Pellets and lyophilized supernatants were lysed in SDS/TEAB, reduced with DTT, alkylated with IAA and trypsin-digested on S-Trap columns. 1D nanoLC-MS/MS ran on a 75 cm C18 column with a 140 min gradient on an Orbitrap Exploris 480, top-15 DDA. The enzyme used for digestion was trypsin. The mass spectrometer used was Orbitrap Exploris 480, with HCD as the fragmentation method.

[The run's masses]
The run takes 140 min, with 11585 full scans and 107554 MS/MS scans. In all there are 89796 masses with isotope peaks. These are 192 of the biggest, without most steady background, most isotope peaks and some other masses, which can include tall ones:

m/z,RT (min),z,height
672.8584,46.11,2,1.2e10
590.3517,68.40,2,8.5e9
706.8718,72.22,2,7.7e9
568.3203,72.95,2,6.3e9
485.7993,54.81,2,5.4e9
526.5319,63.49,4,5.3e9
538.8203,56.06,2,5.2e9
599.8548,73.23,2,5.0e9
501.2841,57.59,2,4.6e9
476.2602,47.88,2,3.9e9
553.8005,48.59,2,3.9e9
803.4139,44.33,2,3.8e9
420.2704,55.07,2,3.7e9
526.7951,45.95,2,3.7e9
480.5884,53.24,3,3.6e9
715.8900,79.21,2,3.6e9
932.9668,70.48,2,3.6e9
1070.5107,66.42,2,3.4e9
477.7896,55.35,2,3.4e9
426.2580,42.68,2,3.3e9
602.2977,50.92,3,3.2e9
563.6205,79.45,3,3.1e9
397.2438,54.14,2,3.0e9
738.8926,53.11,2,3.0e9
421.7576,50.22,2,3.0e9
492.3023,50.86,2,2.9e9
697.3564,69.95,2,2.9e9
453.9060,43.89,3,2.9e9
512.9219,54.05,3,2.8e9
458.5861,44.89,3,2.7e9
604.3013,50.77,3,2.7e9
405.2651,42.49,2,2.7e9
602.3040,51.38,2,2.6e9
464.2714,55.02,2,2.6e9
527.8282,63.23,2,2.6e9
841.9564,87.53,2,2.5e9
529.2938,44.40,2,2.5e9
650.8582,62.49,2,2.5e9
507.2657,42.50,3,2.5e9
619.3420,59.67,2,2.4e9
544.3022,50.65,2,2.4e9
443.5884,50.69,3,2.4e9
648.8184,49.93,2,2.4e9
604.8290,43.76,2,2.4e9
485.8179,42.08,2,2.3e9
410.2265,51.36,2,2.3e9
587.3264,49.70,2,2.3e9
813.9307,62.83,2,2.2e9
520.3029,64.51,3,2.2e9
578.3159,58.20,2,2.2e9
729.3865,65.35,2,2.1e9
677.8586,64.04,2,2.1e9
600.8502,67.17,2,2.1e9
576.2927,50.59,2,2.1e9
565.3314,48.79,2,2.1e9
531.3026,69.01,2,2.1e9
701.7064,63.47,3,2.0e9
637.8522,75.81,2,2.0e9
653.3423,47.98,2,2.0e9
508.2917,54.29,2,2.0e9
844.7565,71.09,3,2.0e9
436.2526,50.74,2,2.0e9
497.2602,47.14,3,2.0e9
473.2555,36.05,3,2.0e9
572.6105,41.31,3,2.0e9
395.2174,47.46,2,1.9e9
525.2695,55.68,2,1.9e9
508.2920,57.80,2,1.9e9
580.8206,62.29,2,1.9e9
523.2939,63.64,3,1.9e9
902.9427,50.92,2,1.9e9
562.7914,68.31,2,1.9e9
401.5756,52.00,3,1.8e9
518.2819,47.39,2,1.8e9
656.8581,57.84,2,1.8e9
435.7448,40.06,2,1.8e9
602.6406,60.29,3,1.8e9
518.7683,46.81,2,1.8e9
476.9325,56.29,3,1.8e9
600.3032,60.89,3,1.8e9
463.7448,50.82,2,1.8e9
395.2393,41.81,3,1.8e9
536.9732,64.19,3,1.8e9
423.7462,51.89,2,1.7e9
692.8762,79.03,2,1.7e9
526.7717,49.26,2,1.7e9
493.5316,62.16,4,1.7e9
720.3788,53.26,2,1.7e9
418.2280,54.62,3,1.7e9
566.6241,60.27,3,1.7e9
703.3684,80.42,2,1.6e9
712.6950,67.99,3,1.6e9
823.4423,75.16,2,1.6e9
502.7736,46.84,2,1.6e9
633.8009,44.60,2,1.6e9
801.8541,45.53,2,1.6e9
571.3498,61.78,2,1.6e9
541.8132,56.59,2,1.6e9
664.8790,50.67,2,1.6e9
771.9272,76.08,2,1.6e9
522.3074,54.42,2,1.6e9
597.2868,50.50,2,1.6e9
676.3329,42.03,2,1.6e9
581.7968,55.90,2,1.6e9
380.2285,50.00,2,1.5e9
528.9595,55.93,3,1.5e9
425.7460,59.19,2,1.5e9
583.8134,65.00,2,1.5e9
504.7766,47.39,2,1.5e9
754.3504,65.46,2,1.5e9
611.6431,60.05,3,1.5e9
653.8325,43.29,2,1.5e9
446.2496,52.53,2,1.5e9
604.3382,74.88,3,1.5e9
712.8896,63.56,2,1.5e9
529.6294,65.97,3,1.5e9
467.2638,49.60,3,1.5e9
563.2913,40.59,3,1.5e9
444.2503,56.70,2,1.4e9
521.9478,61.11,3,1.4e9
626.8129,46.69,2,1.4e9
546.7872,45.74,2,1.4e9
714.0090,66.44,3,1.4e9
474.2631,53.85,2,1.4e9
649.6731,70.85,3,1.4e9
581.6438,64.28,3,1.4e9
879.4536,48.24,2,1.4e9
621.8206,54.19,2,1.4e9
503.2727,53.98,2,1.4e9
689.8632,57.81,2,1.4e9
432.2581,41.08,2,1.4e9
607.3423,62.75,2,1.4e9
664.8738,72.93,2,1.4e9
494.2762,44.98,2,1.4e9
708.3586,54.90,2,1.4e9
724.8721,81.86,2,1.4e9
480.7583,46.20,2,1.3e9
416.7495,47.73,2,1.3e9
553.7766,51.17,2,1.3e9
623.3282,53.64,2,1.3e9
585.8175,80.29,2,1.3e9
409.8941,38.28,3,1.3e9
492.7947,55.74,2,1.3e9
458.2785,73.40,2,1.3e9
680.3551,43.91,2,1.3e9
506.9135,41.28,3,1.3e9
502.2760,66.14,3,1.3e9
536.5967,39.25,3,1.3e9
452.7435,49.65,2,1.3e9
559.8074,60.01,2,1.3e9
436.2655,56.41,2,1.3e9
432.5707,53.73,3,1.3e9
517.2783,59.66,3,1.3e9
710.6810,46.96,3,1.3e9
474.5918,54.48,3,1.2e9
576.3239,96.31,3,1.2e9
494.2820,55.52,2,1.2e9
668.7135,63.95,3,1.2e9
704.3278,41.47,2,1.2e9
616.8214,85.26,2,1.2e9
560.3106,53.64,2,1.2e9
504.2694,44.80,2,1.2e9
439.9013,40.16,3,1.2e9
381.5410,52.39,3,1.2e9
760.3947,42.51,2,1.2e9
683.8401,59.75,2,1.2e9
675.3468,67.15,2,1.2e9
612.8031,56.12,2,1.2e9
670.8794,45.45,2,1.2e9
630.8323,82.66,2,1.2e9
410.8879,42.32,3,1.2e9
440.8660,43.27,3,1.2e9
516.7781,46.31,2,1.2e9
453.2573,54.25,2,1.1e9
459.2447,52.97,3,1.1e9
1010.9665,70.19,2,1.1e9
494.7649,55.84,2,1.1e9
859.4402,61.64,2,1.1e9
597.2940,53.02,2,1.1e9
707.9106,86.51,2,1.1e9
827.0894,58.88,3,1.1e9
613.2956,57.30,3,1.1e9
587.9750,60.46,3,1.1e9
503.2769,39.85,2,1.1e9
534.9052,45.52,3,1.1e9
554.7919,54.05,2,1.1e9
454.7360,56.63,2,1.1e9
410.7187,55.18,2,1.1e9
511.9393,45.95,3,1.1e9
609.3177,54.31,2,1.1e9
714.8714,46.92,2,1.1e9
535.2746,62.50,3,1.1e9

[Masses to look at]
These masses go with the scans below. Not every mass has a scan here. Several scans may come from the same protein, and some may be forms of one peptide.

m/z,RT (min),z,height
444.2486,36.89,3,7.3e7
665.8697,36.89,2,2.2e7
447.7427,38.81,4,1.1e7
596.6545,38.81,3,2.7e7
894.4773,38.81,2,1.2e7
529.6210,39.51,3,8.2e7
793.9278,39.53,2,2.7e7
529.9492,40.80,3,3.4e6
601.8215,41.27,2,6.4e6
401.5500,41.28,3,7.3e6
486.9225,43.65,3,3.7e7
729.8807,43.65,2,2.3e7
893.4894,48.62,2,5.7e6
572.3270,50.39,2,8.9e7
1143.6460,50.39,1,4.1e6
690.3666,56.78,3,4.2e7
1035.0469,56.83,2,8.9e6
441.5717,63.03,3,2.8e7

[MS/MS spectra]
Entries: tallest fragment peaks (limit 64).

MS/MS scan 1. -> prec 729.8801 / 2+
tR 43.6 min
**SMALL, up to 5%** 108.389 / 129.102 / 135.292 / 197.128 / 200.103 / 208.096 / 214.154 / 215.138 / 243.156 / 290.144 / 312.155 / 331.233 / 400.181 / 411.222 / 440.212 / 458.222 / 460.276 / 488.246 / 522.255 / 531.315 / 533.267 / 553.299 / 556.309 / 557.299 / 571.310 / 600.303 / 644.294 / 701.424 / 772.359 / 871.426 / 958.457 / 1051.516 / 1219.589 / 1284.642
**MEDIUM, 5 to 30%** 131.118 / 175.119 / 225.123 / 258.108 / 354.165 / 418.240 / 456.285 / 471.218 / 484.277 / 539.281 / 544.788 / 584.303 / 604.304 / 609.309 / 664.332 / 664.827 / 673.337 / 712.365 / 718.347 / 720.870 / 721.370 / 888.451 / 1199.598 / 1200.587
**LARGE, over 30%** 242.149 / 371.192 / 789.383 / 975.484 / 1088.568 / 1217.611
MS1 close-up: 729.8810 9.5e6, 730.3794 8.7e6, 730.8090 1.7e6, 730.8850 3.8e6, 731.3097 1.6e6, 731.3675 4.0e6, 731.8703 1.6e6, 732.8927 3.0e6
Peaks accounted for:
y1 +R	175.119
y2 +D	290.144
y3 +K	418.240
y4 +D	533.267
y5 +A	604.304
y6 +N	718.347
y7 +A	789.383
y8 +V	888.451
y9 +S	975.484
y9^2+	488.246
y10 +I	1088.568
y10^2+	544.788
y11 +E	1217.611
y11^2+	609.309
y12^2+ +Q	673.337
b2 +LQ	242.149
b3 +E	371.192
b4 +I	484.277
b5 +S	571.310
b12	1284.642
y7-17	772.359
y8-17	871.426
y9-17	958.457
y11-18	1199.598
y11-17	1200.587
y11-18^2+	600.303
y12-18^2+	664.332
y12-17^2+	664.827
b2-17	225.123
b3-17	354.165
b5-18	553.299
a2	214.154
precursor-18^2+	720.870
precursor-17^2+	721.370
int(QE)	258.108
int(QEIS)	458.222
Likeliest peptide: LQEISVANADKDR
Match probability: 99%

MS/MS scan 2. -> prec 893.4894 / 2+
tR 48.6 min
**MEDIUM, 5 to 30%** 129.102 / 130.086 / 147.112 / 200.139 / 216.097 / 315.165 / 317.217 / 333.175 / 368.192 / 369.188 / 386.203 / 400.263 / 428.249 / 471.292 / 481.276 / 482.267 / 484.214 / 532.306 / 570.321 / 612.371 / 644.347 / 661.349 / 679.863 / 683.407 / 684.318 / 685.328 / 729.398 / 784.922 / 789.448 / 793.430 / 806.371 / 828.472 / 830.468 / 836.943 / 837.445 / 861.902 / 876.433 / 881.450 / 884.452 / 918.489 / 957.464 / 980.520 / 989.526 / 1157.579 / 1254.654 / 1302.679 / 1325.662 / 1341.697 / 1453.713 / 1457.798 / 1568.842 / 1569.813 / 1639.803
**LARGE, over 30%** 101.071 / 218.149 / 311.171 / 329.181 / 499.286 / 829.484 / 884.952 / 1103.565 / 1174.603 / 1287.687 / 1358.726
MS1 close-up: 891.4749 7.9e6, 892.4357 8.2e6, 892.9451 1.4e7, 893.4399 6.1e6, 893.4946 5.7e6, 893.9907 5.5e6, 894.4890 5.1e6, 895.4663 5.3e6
Peaks accounted for:
y1 +K	147.112
y2 +A	218.149
y3 +V	317.217
y5 +SQ	532.306
y6 +E	661.349
y7 +K	789.448
y8 +E	918.489
y9 +A	989.526
y10 +N	1103.565
y11 +A	1174.603
y12 +I	1287.687
y12^2+	644.347
y13 +A	1358.726
y13^2+	679.863
y14 +V	1457.798
y14^2+	729.398
y15^2+ +Q	793.430
y16^2+ +S	836.943
b3 +ISQ	329.181
b4 +V	428.249
b5 +A	499.286
b6 +I	612.371
b7 +A	683.407
b13	1341.697
b15^2+ +QV	784.922
y1-18	129.102
y1-17	130.086
y2-18	200.139
y11-17	1157.579
b3-18	311.171
b5-18	481.276
a5	471.292
int(SQ)	216.097
int(SQV)	315.165
int(SQVA)	386.203
Q immonium	101.071
y16^2+ iso1	837.445
Likeliest peptide: ISQVAIANAEKESQVAK
Match probability: 99%

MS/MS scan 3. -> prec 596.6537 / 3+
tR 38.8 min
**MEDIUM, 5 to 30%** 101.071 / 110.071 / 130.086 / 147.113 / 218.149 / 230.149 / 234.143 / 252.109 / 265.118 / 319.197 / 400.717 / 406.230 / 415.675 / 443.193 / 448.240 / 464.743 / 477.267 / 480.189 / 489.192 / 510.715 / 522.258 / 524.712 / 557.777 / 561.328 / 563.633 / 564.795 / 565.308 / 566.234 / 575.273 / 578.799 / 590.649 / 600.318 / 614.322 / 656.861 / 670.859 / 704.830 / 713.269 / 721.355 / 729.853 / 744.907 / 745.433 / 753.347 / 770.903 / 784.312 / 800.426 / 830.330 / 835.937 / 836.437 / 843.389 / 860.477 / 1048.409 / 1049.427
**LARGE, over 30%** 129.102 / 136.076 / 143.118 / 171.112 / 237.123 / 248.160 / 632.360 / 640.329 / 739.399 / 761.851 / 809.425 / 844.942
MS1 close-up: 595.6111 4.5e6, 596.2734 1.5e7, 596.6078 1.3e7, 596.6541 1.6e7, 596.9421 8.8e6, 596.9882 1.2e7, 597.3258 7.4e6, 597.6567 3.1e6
Peaks accounted for:
y1 +K	147.113
y2 +T	248.160
y4 +AE	448.240
y5 +I	561.328
y6 +A	632.360
y8 +DI	860.477
y13^2+	744.907
y14^2+ +E	809.425
y15^2+ +A	844.942
y15^3+	563.633
b2 +VA	171.112
b7	800.426
b7^2+	400.717
b8^2+ +Q	464.743
b9^2+ +D	522.258
b10^2+ +I	578.799
b11^2+ +A	614.322
b12^2+ +I	670.859
b14^2+ +AE	770.903
y1-18	129.102
y1-17	130.086
y2-18	230.149
y15-18^2+	835.937
y15-17^2+	836.437
a2	143.118
precursor-18^3+	590.649
Q immonium	101.071
Likeliest peptide: VAETRKDQDIAIAETK
Match probability: 99%
Probably mixed in: TYGGHGEQM[Oxidation]AVYASTAK, 3+, precursor 596.27. Ions: y2 218.149, b2 265.118, y3 319.197, y4 406.230, y5 477.267, y6 640.329, y7 739.399, b10 1048.409

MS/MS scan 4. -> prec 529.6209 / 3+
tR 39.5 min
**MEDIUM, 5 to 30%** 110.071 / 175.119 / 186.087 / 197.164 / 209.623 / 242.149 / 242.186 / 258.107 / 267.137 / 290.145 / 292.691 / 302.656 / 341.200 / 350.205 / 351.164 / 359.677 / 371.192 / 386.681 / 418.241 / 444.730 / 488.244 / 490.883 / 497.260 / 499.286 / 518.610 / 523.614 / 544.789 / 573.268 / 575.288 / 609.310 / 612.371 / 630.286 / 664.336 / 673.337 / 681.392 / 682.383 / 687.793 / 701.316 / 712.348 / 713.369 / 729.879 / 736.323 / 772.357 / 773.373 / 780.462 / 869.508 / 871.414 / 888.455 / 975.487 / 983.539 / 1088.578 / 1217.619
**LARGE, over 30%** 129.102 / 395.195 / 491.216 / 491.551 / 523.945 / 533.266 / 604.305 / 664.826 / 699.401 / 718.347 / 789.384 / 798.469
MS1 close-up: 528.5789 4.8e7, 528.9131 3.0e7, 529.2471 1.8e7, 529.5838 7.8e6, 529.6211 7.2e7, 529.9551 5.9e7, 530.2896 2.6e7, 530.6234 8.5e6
Relative to scan 1, the neutral mass is about 128.10 Da heavier. Recurring here: that scan's y8, y9, y9^2+, y10, y10^2+, y11, y11^2+ and y12^2+. Shifted by that mass: that scan's b3 to 499.286 (b4 here), b4 to 612.371 (b5 here), b5 to 699.401 (b6 here).
Peaks accounted for:
y1 +R	175.119
y2 +D	290.145
y3 +K	418.241
y3^2+	209.623
y4 +D	533.266
y4^2+	267.137
y5 +A	604.305
y5^2+	302.656
y6 +N	718.347
y6^2+	359.677
y7 +A	789.384
y7^2+	395.195
y8 +V	888.455
y8^2+	444.730
y9 +S	975.487
y9^2+	488.244
y10 +I	1088.578
y10^2+	544.789
y11 +E	1217.619
y11^2+	609.310
y12^2+ +Q	673.337
y13^2+ +L	729.879
b2 +KL	242.186
b4 +QE	499.286
b5 +I	612.371
b6 +S	699.401
b6^2+	350.205
b7 +V	798.469
b8 +A	869.508
y6-17	701.316
y6-17^2+	351.164
y7-17	772.357
y7-17^2+	386.681
y12-18^2+	664.336
y12-17^2+	664.826
b6-18	681.392
b6-17	682.383
b6-18^2+	341.200
b7-18	780.462
precursor-18^3+	523.614
precursor-17^3+	523.945
int(AN)	186.087
int(LQ)	242.149
int(QE)	258.107
int(LQE)	371.192
Likeliest peptide: KLQEISVANADKDR
Match probability: 99%

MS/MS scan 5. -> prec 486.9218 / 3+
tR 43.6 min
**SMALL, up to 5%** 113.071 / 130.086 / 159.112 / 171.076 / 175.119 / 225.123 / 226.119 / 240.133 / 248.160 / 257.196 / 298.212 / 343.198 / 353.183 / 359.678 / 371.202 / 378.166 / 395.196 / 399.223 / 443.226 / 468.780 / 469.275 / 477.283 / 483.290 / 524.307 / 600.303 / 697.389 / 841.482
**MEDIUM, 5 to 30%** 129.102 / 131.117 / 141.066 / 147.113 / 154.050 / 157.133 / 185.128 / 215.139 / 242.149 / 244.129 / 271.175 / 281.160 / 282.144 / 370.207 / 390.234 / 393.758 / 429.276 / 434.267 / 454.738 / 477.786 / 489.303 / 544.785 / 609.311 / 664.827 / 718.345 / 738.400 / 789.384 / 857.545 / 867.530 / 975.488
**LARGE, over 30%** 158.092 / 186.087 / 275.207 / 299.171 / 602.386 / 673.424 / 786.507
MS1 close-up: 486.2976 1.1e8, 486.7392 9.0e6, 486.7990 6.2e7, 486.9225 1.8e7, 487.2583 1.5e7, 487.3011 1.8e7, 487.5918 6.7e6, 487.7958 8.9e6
The same neutral mass as scan 1, in a different charge state and at about the same time. Recurring here: scan 1's b2, y1, y6, y7, y9, y10^2+ and y11^2+.
Peaks accounted for:
y1 +R	175.119
y6	718.345
y6^2+	359.678
y7 +A	789.384
y7^2+	395.196
y9 +SV	975.488
y10^2+ +I	544.785
y11^2+ +E	609.311
b2 +LQ	242.149
y1-17	158.092
y11-18^2+	600.303
y12-17^2+	664.827
b2-17	225.123
b3-18	353.183
a3	343.198
Likeliest peptide: LQEISVANADKDR
Match probability: 99%

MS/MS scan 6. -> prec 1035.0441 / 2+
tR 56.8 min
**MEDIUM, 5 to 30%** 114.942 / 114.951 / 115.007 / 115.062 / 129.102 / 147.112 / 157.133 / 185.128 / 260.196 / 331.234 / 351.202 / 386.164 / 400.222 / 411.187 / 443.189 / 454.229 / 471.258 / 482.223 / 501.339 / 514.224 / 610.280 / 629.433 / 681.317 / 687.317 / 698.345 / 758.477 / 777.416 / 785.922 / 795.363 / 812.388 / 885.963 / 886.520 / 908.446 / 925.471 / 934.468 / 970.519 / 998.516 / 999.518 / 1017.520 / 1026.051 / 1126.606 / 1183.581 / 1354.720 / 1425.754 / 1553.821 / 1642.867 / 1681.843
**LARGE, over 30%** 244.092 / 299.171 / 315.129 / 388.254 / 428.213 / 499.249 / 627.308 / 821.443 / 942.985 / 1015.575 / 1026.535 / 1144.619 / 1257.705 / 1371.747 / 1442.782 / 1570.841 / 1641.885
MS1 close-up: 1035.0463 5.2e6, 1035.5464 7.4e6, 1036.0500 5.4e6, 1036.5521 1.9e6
Peaks accounted for:
y1 +K	147.112
y2 +I	260.196
y3 +A	331.234
y4 +G	388.254
y5 +L	501.339
y6 +K	629.433
y7 +E	758.477
y9 +EQ	1015.575
y10 +E	1144.619
y11 +I	1257.705
y12 +N	1371.747
y13 +A	1442.782
y14 +Q	1570.841
y14^2+	785.922
y15 +A	1641.885
y15^2+	821.443
y16^2+ +E	885.963
y17^2+ +N	942.985
y18^2+ +L	999.518
b2 +AL	185.128
b3 +N	299.171
b4 +E	428.213
b5 +A	499.249
b6 +Q	627.308
b7 +A	698.345
b8 +N	812.388
b9 +I	925.471
b15	1681.843
y1-18	129.102
y10-18	1126.606
y12-17	1354.720
y13-17	1425.754
y14-17	1553.821
y14-17^2+	777.416
y17-17^2+	934.468
b4-17	411.187
b5-17	482.223
b6-17	610.280
b7-17	681.317
b8-17	795.363
b9-17	908.446
a2	157.133
a5	471.258
precursor-17^2+	1026.535
int(NE)	244.092
int(NEA)	315.129
int(NEAQ)	443.189
Likeliest peptide: ALNEAQANIEEQEKLGAIK
Match probability: 99%

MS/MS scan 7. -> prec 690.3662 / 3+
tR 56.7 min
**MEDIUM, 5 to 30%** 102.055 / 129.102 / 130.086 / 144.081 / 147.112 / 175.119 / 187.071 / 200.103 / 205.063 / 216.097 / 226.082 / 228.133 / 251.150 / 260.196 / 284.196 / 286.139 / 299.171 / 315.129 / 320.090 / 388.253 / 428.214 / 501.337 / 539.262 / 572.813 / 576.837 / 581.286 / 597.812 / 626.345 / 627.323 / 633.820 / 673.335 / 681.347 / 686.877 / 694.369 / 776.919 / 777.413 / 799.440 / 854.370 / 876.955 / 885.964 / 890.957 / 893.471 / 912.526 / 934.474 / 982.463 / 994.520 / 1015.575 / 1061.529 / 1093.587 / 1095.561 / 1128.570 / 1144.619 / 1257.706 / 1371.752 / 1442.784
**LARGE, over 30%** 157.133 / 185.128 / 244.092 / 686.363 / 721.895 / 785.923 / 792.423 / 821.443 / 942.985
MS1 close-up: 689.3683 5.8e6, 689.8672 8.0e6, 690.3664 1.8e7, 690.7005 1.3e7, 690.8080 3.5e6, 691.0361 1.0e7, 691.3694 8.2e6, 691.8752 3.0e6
The same neutral mass as scan 6, at another charge and at about the same time. The peaks in common include that scan's y10, y11, y12, y13, y14^2+, y15^2+, y16^2+ and y17^2+.
Peaks accounted for:
y1 +K	147.112
y2 +I	260.196
y4 +GA	388.253
y5 +L	501.337
y9	1015.575
y10 +E	1144.619
y10^2+	572.813
y11 +I	1257.706
y12 +N	1371.752
y13 +A	1442.784
y13^2+	721.895
y14^2+ +Q	785.923
y15^2+ +A	821.443
y16^2+ +E	885.964
y17^2+ +N	942.985
b2 +AL	185.128
b3 +N	299.171
b4 +E	428.214
y1-18	129.102
y1-17	130.086
y14-18^2+	776.919
y14-17^2+	777.413
y16-18^2+	876.955
y17-17^2+	934.474
a2	157.133
int(AQ)	200.103
int(NE-28)	216.097
int(NE-18)	226.082
int(LN)	228.133
int(NE)	244.092
int(NEA)	315.129
E immonium	102.055
Likeliest peptide: ALNEAQANIEEQEKLGAIK
Match probability: 99%

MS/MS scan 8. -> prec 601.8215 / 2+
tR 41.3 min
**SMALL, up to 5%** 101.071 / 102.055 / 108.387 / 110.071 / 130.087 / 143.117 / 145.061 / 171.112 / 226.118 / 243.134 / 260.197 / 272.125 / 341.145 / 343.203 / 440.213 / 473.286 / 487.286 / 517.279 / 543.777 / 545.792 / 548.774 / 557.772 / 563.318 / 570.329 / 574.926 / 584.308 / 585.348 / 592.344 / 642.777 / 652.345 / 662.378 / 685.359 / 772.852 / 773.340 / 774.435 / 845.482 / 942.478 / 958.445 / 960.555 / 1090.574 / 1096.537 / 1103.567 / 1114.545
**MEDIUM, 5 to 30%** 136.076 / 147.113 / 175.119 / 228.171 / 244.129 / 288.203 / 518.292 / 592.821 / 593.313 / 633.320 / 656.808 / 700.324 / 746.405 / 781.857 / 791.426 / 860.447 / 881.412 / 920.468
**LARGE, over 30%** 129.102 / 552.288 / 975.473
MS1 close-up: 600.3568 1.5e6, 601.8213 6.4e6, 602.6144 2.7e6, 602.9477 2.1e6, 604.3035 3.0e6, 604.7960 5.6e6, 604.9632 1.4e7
Peaks accounted for:
y1 +R	175.119
y2 +L	288.203
y4 +TE	518.292
y5 +D	633.320
y6 +I	746.405
y7 +N	860.447
y8 +D	975.473
y9 +K	1103.567
y9^2+	552.288
b2 +VK	228.171
b5 +DNI	570.329
y8-17	958.445
y9-17^2+	543.777
b4-17	440.213
precursor-18^2+	592.821
precursor-17^2+	593.313
int(EL)	243.134
int(KD)	244.129
E immonium	102.055
Likeliest peptide: VKDNIDTELR
Match probability: 99%
Probably mixed in: LGLEEVSSNKK, 2+, precursor 602.33. Ions: y1 147.113, b2 171.112, y5 563.318, y6 662.378, y7 791.426, y8 920.468, y10 1090.574

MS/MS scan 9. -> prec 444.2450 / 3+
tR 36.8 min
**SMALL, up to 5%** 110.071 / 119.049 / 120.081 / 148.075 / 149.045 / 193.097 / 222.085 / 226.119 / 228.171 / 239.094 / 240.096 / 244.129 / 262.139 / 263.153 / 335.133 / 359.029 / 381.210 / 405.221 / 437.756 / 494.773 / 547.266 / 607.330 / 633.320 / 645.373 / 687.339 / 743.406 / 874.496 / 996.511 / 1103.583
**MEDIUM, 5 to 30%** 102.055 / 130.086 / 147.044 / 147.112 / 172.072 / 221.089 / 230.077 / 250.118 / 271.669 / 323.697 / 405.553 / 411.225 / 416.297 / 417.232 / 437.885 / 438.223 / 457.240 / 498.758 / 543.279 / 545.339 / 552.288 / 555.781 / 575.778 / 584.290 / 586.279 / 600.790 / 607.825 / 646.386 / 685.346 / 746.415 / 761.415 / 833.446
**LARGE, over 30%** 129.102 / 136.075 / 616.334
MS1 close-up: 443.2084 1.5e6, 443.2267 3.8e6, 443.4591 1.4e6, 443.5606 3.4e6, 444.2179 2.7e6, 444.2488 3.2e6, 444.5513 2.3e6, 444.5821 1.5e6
Relative to scan 8, this peptide measures about 128.08 Da heavier. The peaks in common include scan 8's b2. Shifted by that mass, divided by the ion's charge: that scan's y2 to 416.297 (y3 here), y4 to 646.386 (y5 here), y5 to 761.415 (y6 here), y6 to 874.496 (y7 here), y9^2+ to 616.334 (y10^2+ here).
Peaks accounted for:
y1 +K	147.112
y3 +LR	416.297
y4 +E	545.339
y5 +T	646.386
y5^2+	323.697
y6 +D	761.415
y6^2+	381.210
y7 +I	874.496
y7^2+	437.756
y8^2+ +N	494.773
y9^2+ +D	552.288
y10^2+ +K	616.334
y10^3+	411.225
b2 +VK	228.171
b4 +DN	457.240
b6 +ID	685.346
y1-18	129.102
y1-17	130.086
y6-18	743.406
y9-18^2+	543.279
y10-18^2+	607.330
y10-17^2+	607.825
E immonium	102.055
Likeliest peptide: VKDNIDTELRK
Match probability: 90%
Probably mixed in: YGNYSTNRLDK, 3+, precursor 444.22. Ions: y2 262.139, b3 335.133, y6 746.415, y7 833.446, y8 996.511

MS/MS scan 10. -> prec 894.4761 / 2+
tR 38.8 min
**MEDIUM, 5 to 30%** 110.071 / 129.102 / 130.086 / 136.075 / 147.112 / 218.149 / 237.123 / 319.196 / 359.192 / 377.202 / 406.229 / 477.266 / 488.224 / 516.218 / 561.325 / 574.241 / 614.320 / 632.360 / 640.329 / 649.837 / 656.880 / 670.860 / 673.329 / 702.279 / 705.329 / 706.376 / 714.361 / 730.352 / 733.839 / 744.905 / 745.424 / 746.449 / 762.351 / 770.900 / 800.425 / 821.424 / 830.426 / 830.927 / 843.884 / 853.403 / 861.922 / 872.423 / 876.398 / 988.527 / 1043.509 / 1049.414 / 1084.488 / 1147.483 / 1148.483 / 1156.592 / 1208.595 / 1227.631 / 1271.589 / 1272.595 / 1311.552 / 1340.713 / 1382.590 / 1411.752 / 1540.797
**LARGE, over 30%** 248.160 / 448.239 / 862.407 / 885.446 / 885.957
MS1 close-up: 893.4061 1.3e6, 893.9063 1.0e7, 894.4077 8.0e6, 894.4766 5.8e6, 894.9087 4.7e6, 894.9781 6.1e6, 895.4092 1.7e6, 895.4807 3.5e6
Same neutral mass as scan 3, at another charge and at about the same time. Shared peaks include that scan's b12^2+, b14^2+, y1, y2, y4, y5, y6 and y13^2+.
Peaks accounted for:
y1 +K	147.112
y2 +T	248.160
y3 +E	377.202
y4 +A	448.239
y5 +I	561.325
y6 +A	632.360
y9 +QDI	988.527
y13^2+	744.905
b7	800.425
b9 +QD	1043.509
b10 +I	1156.592
b11 +A	1227.631
b11^2+	614.320
b12 +I	1340.713
b12^2+	670.860
b13 +A	1411.752
b13^2+	706.376
b14 +E	1540.797
b14^2+	770.900
b15^2+ +T	821.424
y1-18	129.102
y1-17	130.086
y3-18	359.192
precursor-17^2+	885.957
Likeliest peptide: VAETRKDQDIAIAETK
Match probability: 99%
Probably mixed in: TYGGHGEQM[Oxidation]AVYASTAK, 2+, precursor 893.91. Ions: y2 218.149, y3 319.196, y4 406.229, y5 477.266, b5 516.218, y6 640.329, b7 702.279, b11 1147.483, y12 1271.589

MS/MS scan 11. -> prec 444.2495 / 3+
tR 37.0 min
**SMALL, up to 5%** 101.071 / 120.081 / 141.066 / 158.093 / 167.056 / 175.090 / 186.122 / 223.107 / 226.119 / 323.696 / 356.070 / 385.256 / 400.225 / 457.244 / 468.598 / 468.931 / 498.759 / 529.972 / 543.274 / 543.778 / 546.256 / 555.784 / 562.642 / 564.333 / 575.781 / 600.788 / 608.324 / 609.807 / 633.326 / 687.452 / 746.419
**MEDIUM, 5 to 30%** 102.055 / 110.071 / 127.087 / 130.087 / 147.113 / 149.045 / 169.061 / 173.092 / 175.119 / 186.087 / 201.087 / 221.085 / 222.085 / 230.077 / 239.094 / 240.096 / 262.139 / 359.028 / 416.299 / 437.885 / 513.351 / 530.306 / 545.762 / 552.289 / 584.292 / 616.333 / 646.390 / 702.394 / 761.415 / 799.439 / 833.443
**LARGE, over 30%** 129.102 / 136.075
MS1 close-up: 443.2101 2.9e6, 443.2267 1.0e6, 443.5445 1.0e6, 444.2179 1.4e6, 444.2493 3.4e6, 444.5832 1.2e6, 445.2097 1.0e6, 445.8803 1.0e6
Same precursor as scan 9 and at about the same time. Shared peaks include that scan's b4, y1, y3, y5, y5^2+, y6, y9^2+ and y10^2+.
Peaks accounted for:
y1 +K	147.113
y3 +LR	416.299
y5 +TE	646.390
y5^2+	323.696
y6 +D	761.415
y9^2+ +DNI	552.289
y10^2+ +K	616.333
b4	457.244
y1-18	129.102
y1-17	130.087
y9-18^2+	543.274
y9-17^2+	543.778
E immonium	102.055
Likeliest peptide: VKDNIDTELRK
Match probability: 99%

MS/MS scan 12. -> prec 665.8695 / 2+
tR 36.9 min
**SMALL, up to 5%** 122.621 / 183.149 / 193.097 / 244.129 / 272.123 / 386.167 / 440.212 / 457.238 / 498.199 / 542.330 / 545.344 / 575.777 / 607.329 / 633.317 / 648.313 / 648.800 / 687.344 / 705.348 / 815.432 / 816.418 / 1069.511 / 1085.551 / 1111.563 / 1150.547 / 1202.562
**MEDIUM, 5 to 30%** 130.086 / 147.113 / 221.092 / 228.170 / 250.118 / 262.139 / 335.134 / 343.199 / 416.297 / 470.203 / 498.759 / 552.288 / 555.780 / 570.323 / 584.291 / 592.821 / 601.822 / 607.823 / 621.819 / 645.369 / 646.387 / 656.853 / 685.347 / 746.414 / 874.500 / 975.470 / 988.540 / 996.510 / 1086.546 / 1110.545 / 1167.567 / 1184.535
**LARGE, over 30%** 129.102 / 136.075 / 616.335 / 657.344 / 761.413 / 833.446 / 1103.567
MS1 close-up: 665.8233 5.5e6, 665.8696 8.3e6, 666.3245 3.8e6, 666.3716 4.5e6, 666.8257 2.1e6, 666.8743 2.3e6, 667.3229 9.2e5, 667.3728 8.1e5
Same neutral mass as scan 11, in a different charge state and at about the same time. Shared peaks include that scan's b4, y1, y3, y5, y6, y9^2+ and y10^2+.
Peaks accounted for:
y1 +K	147.113
y3 +LR	416.297
y4 +E	545.344
y5 +T	646.387
y6 +D	761.413
y7 +I	874.500
y8 +N	988.540
y9 +D	1103.567
y9^2+	552.288
y10^2+ +K	616.335
b2 +VK	228.170
b3 +D	343.199
b4 +N	457.238
b5 +I	570.323
b6 +D	685.347
b10^2+	592.821
y1-18	129.102
y1-17	130.086
y9-18	1085.551
y9-17	1086.546
y10-18^2+	607.329
y10-17^2+	607.823
b4-17	440.212
a5	542.330
int(KD)	244.129
Likeliest peptide: VKDNIDTELRK
Match probability: 99%
Probably mixed in: YGNYSTNRLDK, 2+, precursor 665.82. Ions: b2 221.092, y2 262.139, b3 335.134, b4 498.199, y5 645.369, y6 746.414, y7 833.446, y8 996.510, b9 1069.511, y9 1110.545, y10 1167.567, b10 1184.535

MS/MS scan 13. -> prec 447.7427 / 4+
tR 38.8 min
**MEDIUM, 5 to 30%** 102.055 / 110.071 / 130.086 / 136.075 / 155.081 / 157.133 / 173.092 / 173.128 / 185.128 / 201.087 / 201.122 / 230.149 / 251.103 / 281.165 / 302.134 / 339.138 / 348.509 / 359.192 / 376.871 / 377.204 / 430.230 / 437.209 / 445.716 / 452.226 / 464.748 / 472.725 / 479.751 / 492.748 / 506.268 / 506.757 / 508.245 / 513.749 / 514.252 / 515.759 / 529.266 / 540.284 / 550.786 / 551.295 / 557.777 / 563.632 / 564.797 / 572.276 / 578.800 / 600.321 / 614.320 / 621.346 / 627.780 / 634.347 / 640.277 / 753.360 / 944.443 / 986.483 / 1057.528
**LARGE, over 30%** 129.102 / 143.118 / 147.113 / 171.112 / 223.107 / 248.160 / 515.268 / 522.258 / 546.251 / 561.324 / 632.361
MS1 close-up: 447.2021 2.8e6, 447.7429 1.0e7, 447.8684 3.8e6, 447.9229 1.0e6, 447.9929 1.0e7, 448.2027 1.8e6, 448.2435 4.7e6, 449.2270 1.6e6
Same neutral mass as scan 3, in a different charge state and at about the same time. The peaks in common include scan 3's b9^2+, b10^2+, b11^2+, y1, y2, y5, y6 and y15^3+.
Peaks accounted for:
y1 +K	147.113
y2 +T	248.160
y3 +E	377.204
y5 +IA	561.324
y5^2+	281.165
y6 +A	632.361
y15^3+	563.632
b2 +VA	171.112
b8^2+	464.748
b9^2+ +D	522.258
b9^3+	348.509
b10^2+ +I	578.800
b11^2+ +A	614.320
y1-18	129.102
y1-17	130.086
y2-18	230.149
y3-18	359.192
y4-18	430.230
b9-17^2+	513.749
a2	143.118
int(AET)	302.134
E immonium	102.055
Likeliest peptide: VAETRKDQDIAIAETK
Match probability: 99%

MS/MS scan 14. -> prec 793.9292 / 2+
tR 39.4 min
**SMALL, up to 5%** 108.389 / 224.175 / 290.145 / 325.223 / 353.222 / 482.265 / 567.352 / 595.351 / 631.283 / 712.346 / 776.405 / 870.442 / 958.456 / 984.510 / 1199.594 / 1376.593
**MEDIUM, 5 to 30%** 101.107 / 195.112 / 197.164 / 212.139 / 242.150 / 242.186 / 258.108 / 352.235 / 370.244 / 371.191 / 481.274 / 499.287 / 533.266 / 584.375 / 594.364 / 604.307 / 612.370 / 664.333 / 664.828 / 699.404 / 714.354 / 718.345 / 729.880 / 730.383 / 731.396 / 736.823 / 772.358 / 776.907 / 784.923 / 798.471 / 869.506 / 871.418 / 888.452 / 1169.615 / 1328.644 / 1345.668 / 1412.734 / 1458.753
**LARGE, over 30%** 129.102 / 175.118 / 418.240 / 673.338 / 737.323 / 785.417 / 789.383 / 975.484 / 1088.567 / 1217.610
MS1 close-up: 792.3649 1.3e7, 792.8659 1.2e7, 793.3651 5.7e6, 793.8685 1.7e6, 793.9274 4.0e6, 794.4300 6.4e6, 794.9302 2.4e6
The same neutral mass as scan 4, at another charge and at about the same time. The peaks in common include that scan's y6, y7, y8, y9, y10, y11, y12^2+ and y13^2+.
Peaks accounted for:
y1 +R	175.118
y2 +D	290.145
y3 +K	418.240
y4 +D	533.266
y5 +A	604.307
y6 +N	718.345
y7 +A	789.383
y8 +V	888.452
y9 +S	975.484
y10 +I	1088.567
y11 +E	1217.610
y12 +Q	1345.668
y12^2+	673.338
y13 +L	1458.753
y13^2+	729.880
b2 +KL	242.186
b3 +Q	370.244
b4 +E	499.287
b5 +I	612.370
b6 +S	699.404
b7 +V	798.471
b8 +A	869.506
b11 +NAD	1169.615
b13 +KD	1412.734
y7-17	772.358
y8-18	870.442
y8-17	871.418
y9-17	958.456
y11-18	1199.594
y12-17	1328.644
y12-18^2+	664.333
y12-17^2+	664.828
b2-18	224.175
b3-18	352.235
b4-18	481.274
b4-17	482.265
b5-18	594.364
a1	101.107
a5	584.375
precursor-18^2+	784.923
precursor-17^2+	785.417
int(LQ)	242.150
int(QE)	258.108
int(LQE)	371.191
y13^2+ iso1	730.383
Likeliest peptide: KLQEISVANADKDR
Match probability: 99%

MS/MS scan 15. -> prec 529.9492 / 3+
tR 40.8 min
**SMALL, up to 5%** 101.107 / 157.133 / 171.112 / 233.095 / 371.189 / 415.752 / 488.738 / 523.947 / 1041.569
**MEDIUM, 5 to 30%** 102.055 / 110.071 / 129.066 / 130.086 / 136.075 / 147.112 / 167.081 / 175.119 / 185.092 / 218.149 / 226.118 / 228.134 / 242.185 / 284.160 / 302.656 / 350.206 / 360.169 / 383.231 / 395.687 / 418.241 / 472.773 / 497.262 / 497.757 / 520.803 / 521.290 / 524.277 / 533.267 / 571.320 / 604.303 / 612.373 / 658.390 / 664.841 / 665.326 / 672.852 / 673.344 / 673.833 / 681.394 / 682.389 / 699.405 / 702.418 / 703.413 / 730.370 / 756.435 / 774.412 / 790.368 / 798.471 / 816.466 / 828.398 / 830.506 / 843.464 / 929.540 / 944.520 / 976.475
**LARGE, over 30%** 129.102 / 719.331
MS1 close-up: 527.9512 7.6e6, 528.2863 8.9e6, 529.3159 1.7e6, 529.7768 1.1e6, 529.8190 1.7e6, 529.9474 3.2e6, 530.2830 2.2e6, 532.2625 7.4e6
Compared with scan 14, the neutral mass is about 0.98 Da heavier. Shared peaks include that scan's b2, b5, b6, b7, y1, y3, y4 and y5. Shifted by that mass, divided by the ion's charge: scan 14's y6 to 719.331, y7 to 790.368, y9 to 976.475, y12^2+ to 673.833, y13^2+ to 730.370.
Peaks accounted for:
y1 +R	175.119
y3 +KD	418.241
y4 +D	533.267
y5 +A	604.303
y5^2+	302.656
y6 +N[Deamidated]	719.331
y6^2+	360.169
y7 +A	790.368
y7^2+	395.687
y9 +SV	976.475
y9^2+	488.738
y12^2+ +QEI	673.833
y13^2+ +L	730.370
b2 +KL	242.185
b5 +QEI	612.373
b6 +S	699.405
b6^2+	350.206
b7 +V	798.471
b6-18	681.394
a1	101.107
precursor-18^3+	523.947
precursor-17^3+	524.277
int(LQE)	371.189
E immonium	102.055
Likeliest peptide: KLQEISVAN[Deamidated]ADKDR
Match probability: 99%

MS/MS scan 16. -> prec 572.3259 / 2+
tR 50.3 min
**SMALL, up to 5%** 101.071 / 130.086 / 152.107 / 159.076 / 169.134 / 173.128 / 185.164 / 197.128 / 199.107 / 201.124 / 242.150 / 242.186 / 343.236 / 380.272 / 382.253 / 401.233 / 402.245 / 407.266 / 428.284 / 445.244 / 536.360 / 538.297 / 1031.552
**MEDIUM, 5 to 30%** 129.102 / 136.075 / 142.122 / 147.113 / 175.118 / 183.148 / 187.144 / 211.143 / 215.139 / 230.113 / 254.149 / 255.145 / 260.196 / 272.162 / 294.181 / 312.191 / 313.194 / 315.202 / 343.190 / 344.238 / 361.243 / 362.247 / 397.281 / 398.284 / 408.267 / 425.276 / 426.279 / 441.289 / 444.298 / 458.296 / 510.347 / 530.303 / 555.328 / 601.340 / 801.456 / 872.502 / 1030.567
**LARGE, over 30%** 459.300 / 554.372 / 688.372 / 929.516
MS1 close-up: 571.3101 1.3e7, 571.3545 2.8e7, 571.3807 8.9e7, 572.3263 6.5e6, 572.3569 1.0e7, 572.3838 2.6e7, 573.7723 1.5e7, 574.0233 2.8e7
Peaks accounted for:
y1 +R	175.118
y3 +NI	402.245
y4 +Q	530.303
y5 +A	601.340
y6 +S	688.372
y7 +L	801.456
y7^2+	401.233
y8 +A	872.502
y9 +G	929.516
y10 +T	1030.567
b2 +LT	215.139
b3 +G	272.162
b2-18	197.128
b3-18	254.149
a2	187.144
int(TGA)	230.113
int(GAL)	242.150
Q immonium	101.071
Likeliest peptide: LTGALSAQNIR
Match probability: 99%

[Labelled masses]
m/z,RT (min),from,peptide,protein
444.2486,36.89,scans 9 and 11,VKDNIDTELRK,Flotillin family protein (A0A414L938)
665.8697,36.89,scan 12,VKDNIDTELRK,Flotillin family protein (A0A414L938)
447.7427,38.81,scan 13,VAETRKDQDIAIAETK,Flotillin family protein (A0A414L938)
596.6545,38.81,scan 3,VAETRKDQDIAIAETK,Flotillin family protein (A0A414L938)
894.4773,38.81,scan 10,VAETRKDQDIAIAETK,Flotillin family protein (A0A414L938)
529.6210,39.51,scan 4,KLQEISVANADKDR,Flotillin family protein (A0A414L938)
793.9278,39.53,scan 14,KLQEISVANADKDR,Flotillin family protein (A0A414L938)
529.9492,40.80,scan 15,KLQEISVAN[Deamidated]ADKDR,Flotillin family protein (A0A414L938)
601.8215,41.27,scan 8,VKDNIDTELR,Flotillin family protein (A0A414L938)
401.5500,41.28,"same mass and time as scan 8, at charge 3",VKDNIDTELR,Flotillin family protein (A0A414L938)
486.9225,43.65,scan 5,LQEISVANADKDR,Flotillin family protein (A0A414L938)
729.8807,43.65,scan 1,LQEISVANADKDR,Flotillin family protein (A0A414L938)
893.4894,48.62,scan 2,ISQVAIANAEKESQVAK,Flotillin family protein (A0A414L938)
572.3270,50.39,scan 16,LTGALSAQNIR,Flotillin family protein (A0A414L938)
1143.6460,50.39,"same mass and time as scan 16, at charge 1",LTGALSAQNIR,Flotillin family protein (A0A414L938)
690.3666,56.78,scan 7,ALNEAQANIEEQEKLGAIK,Flotillin family protein (A0A414L938)
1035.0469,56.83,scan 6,ALNEAQANIEEQEKLGAIK,Flotillin family protein (A0A414L938)
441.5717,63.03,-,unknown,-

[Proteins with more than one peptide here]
- Scans 1, 2, 3, 4, 5, 6, 7, 8, 9, 10, 11, 12, 13, 14, 15 and 16: 8 peptides of Flotillin family protein (DW712_13210, A0A414L938, Bacteroides intestinalis). These scans cover residues 80-90, 158-168, 199-217 and 229-275 of its 552 residues.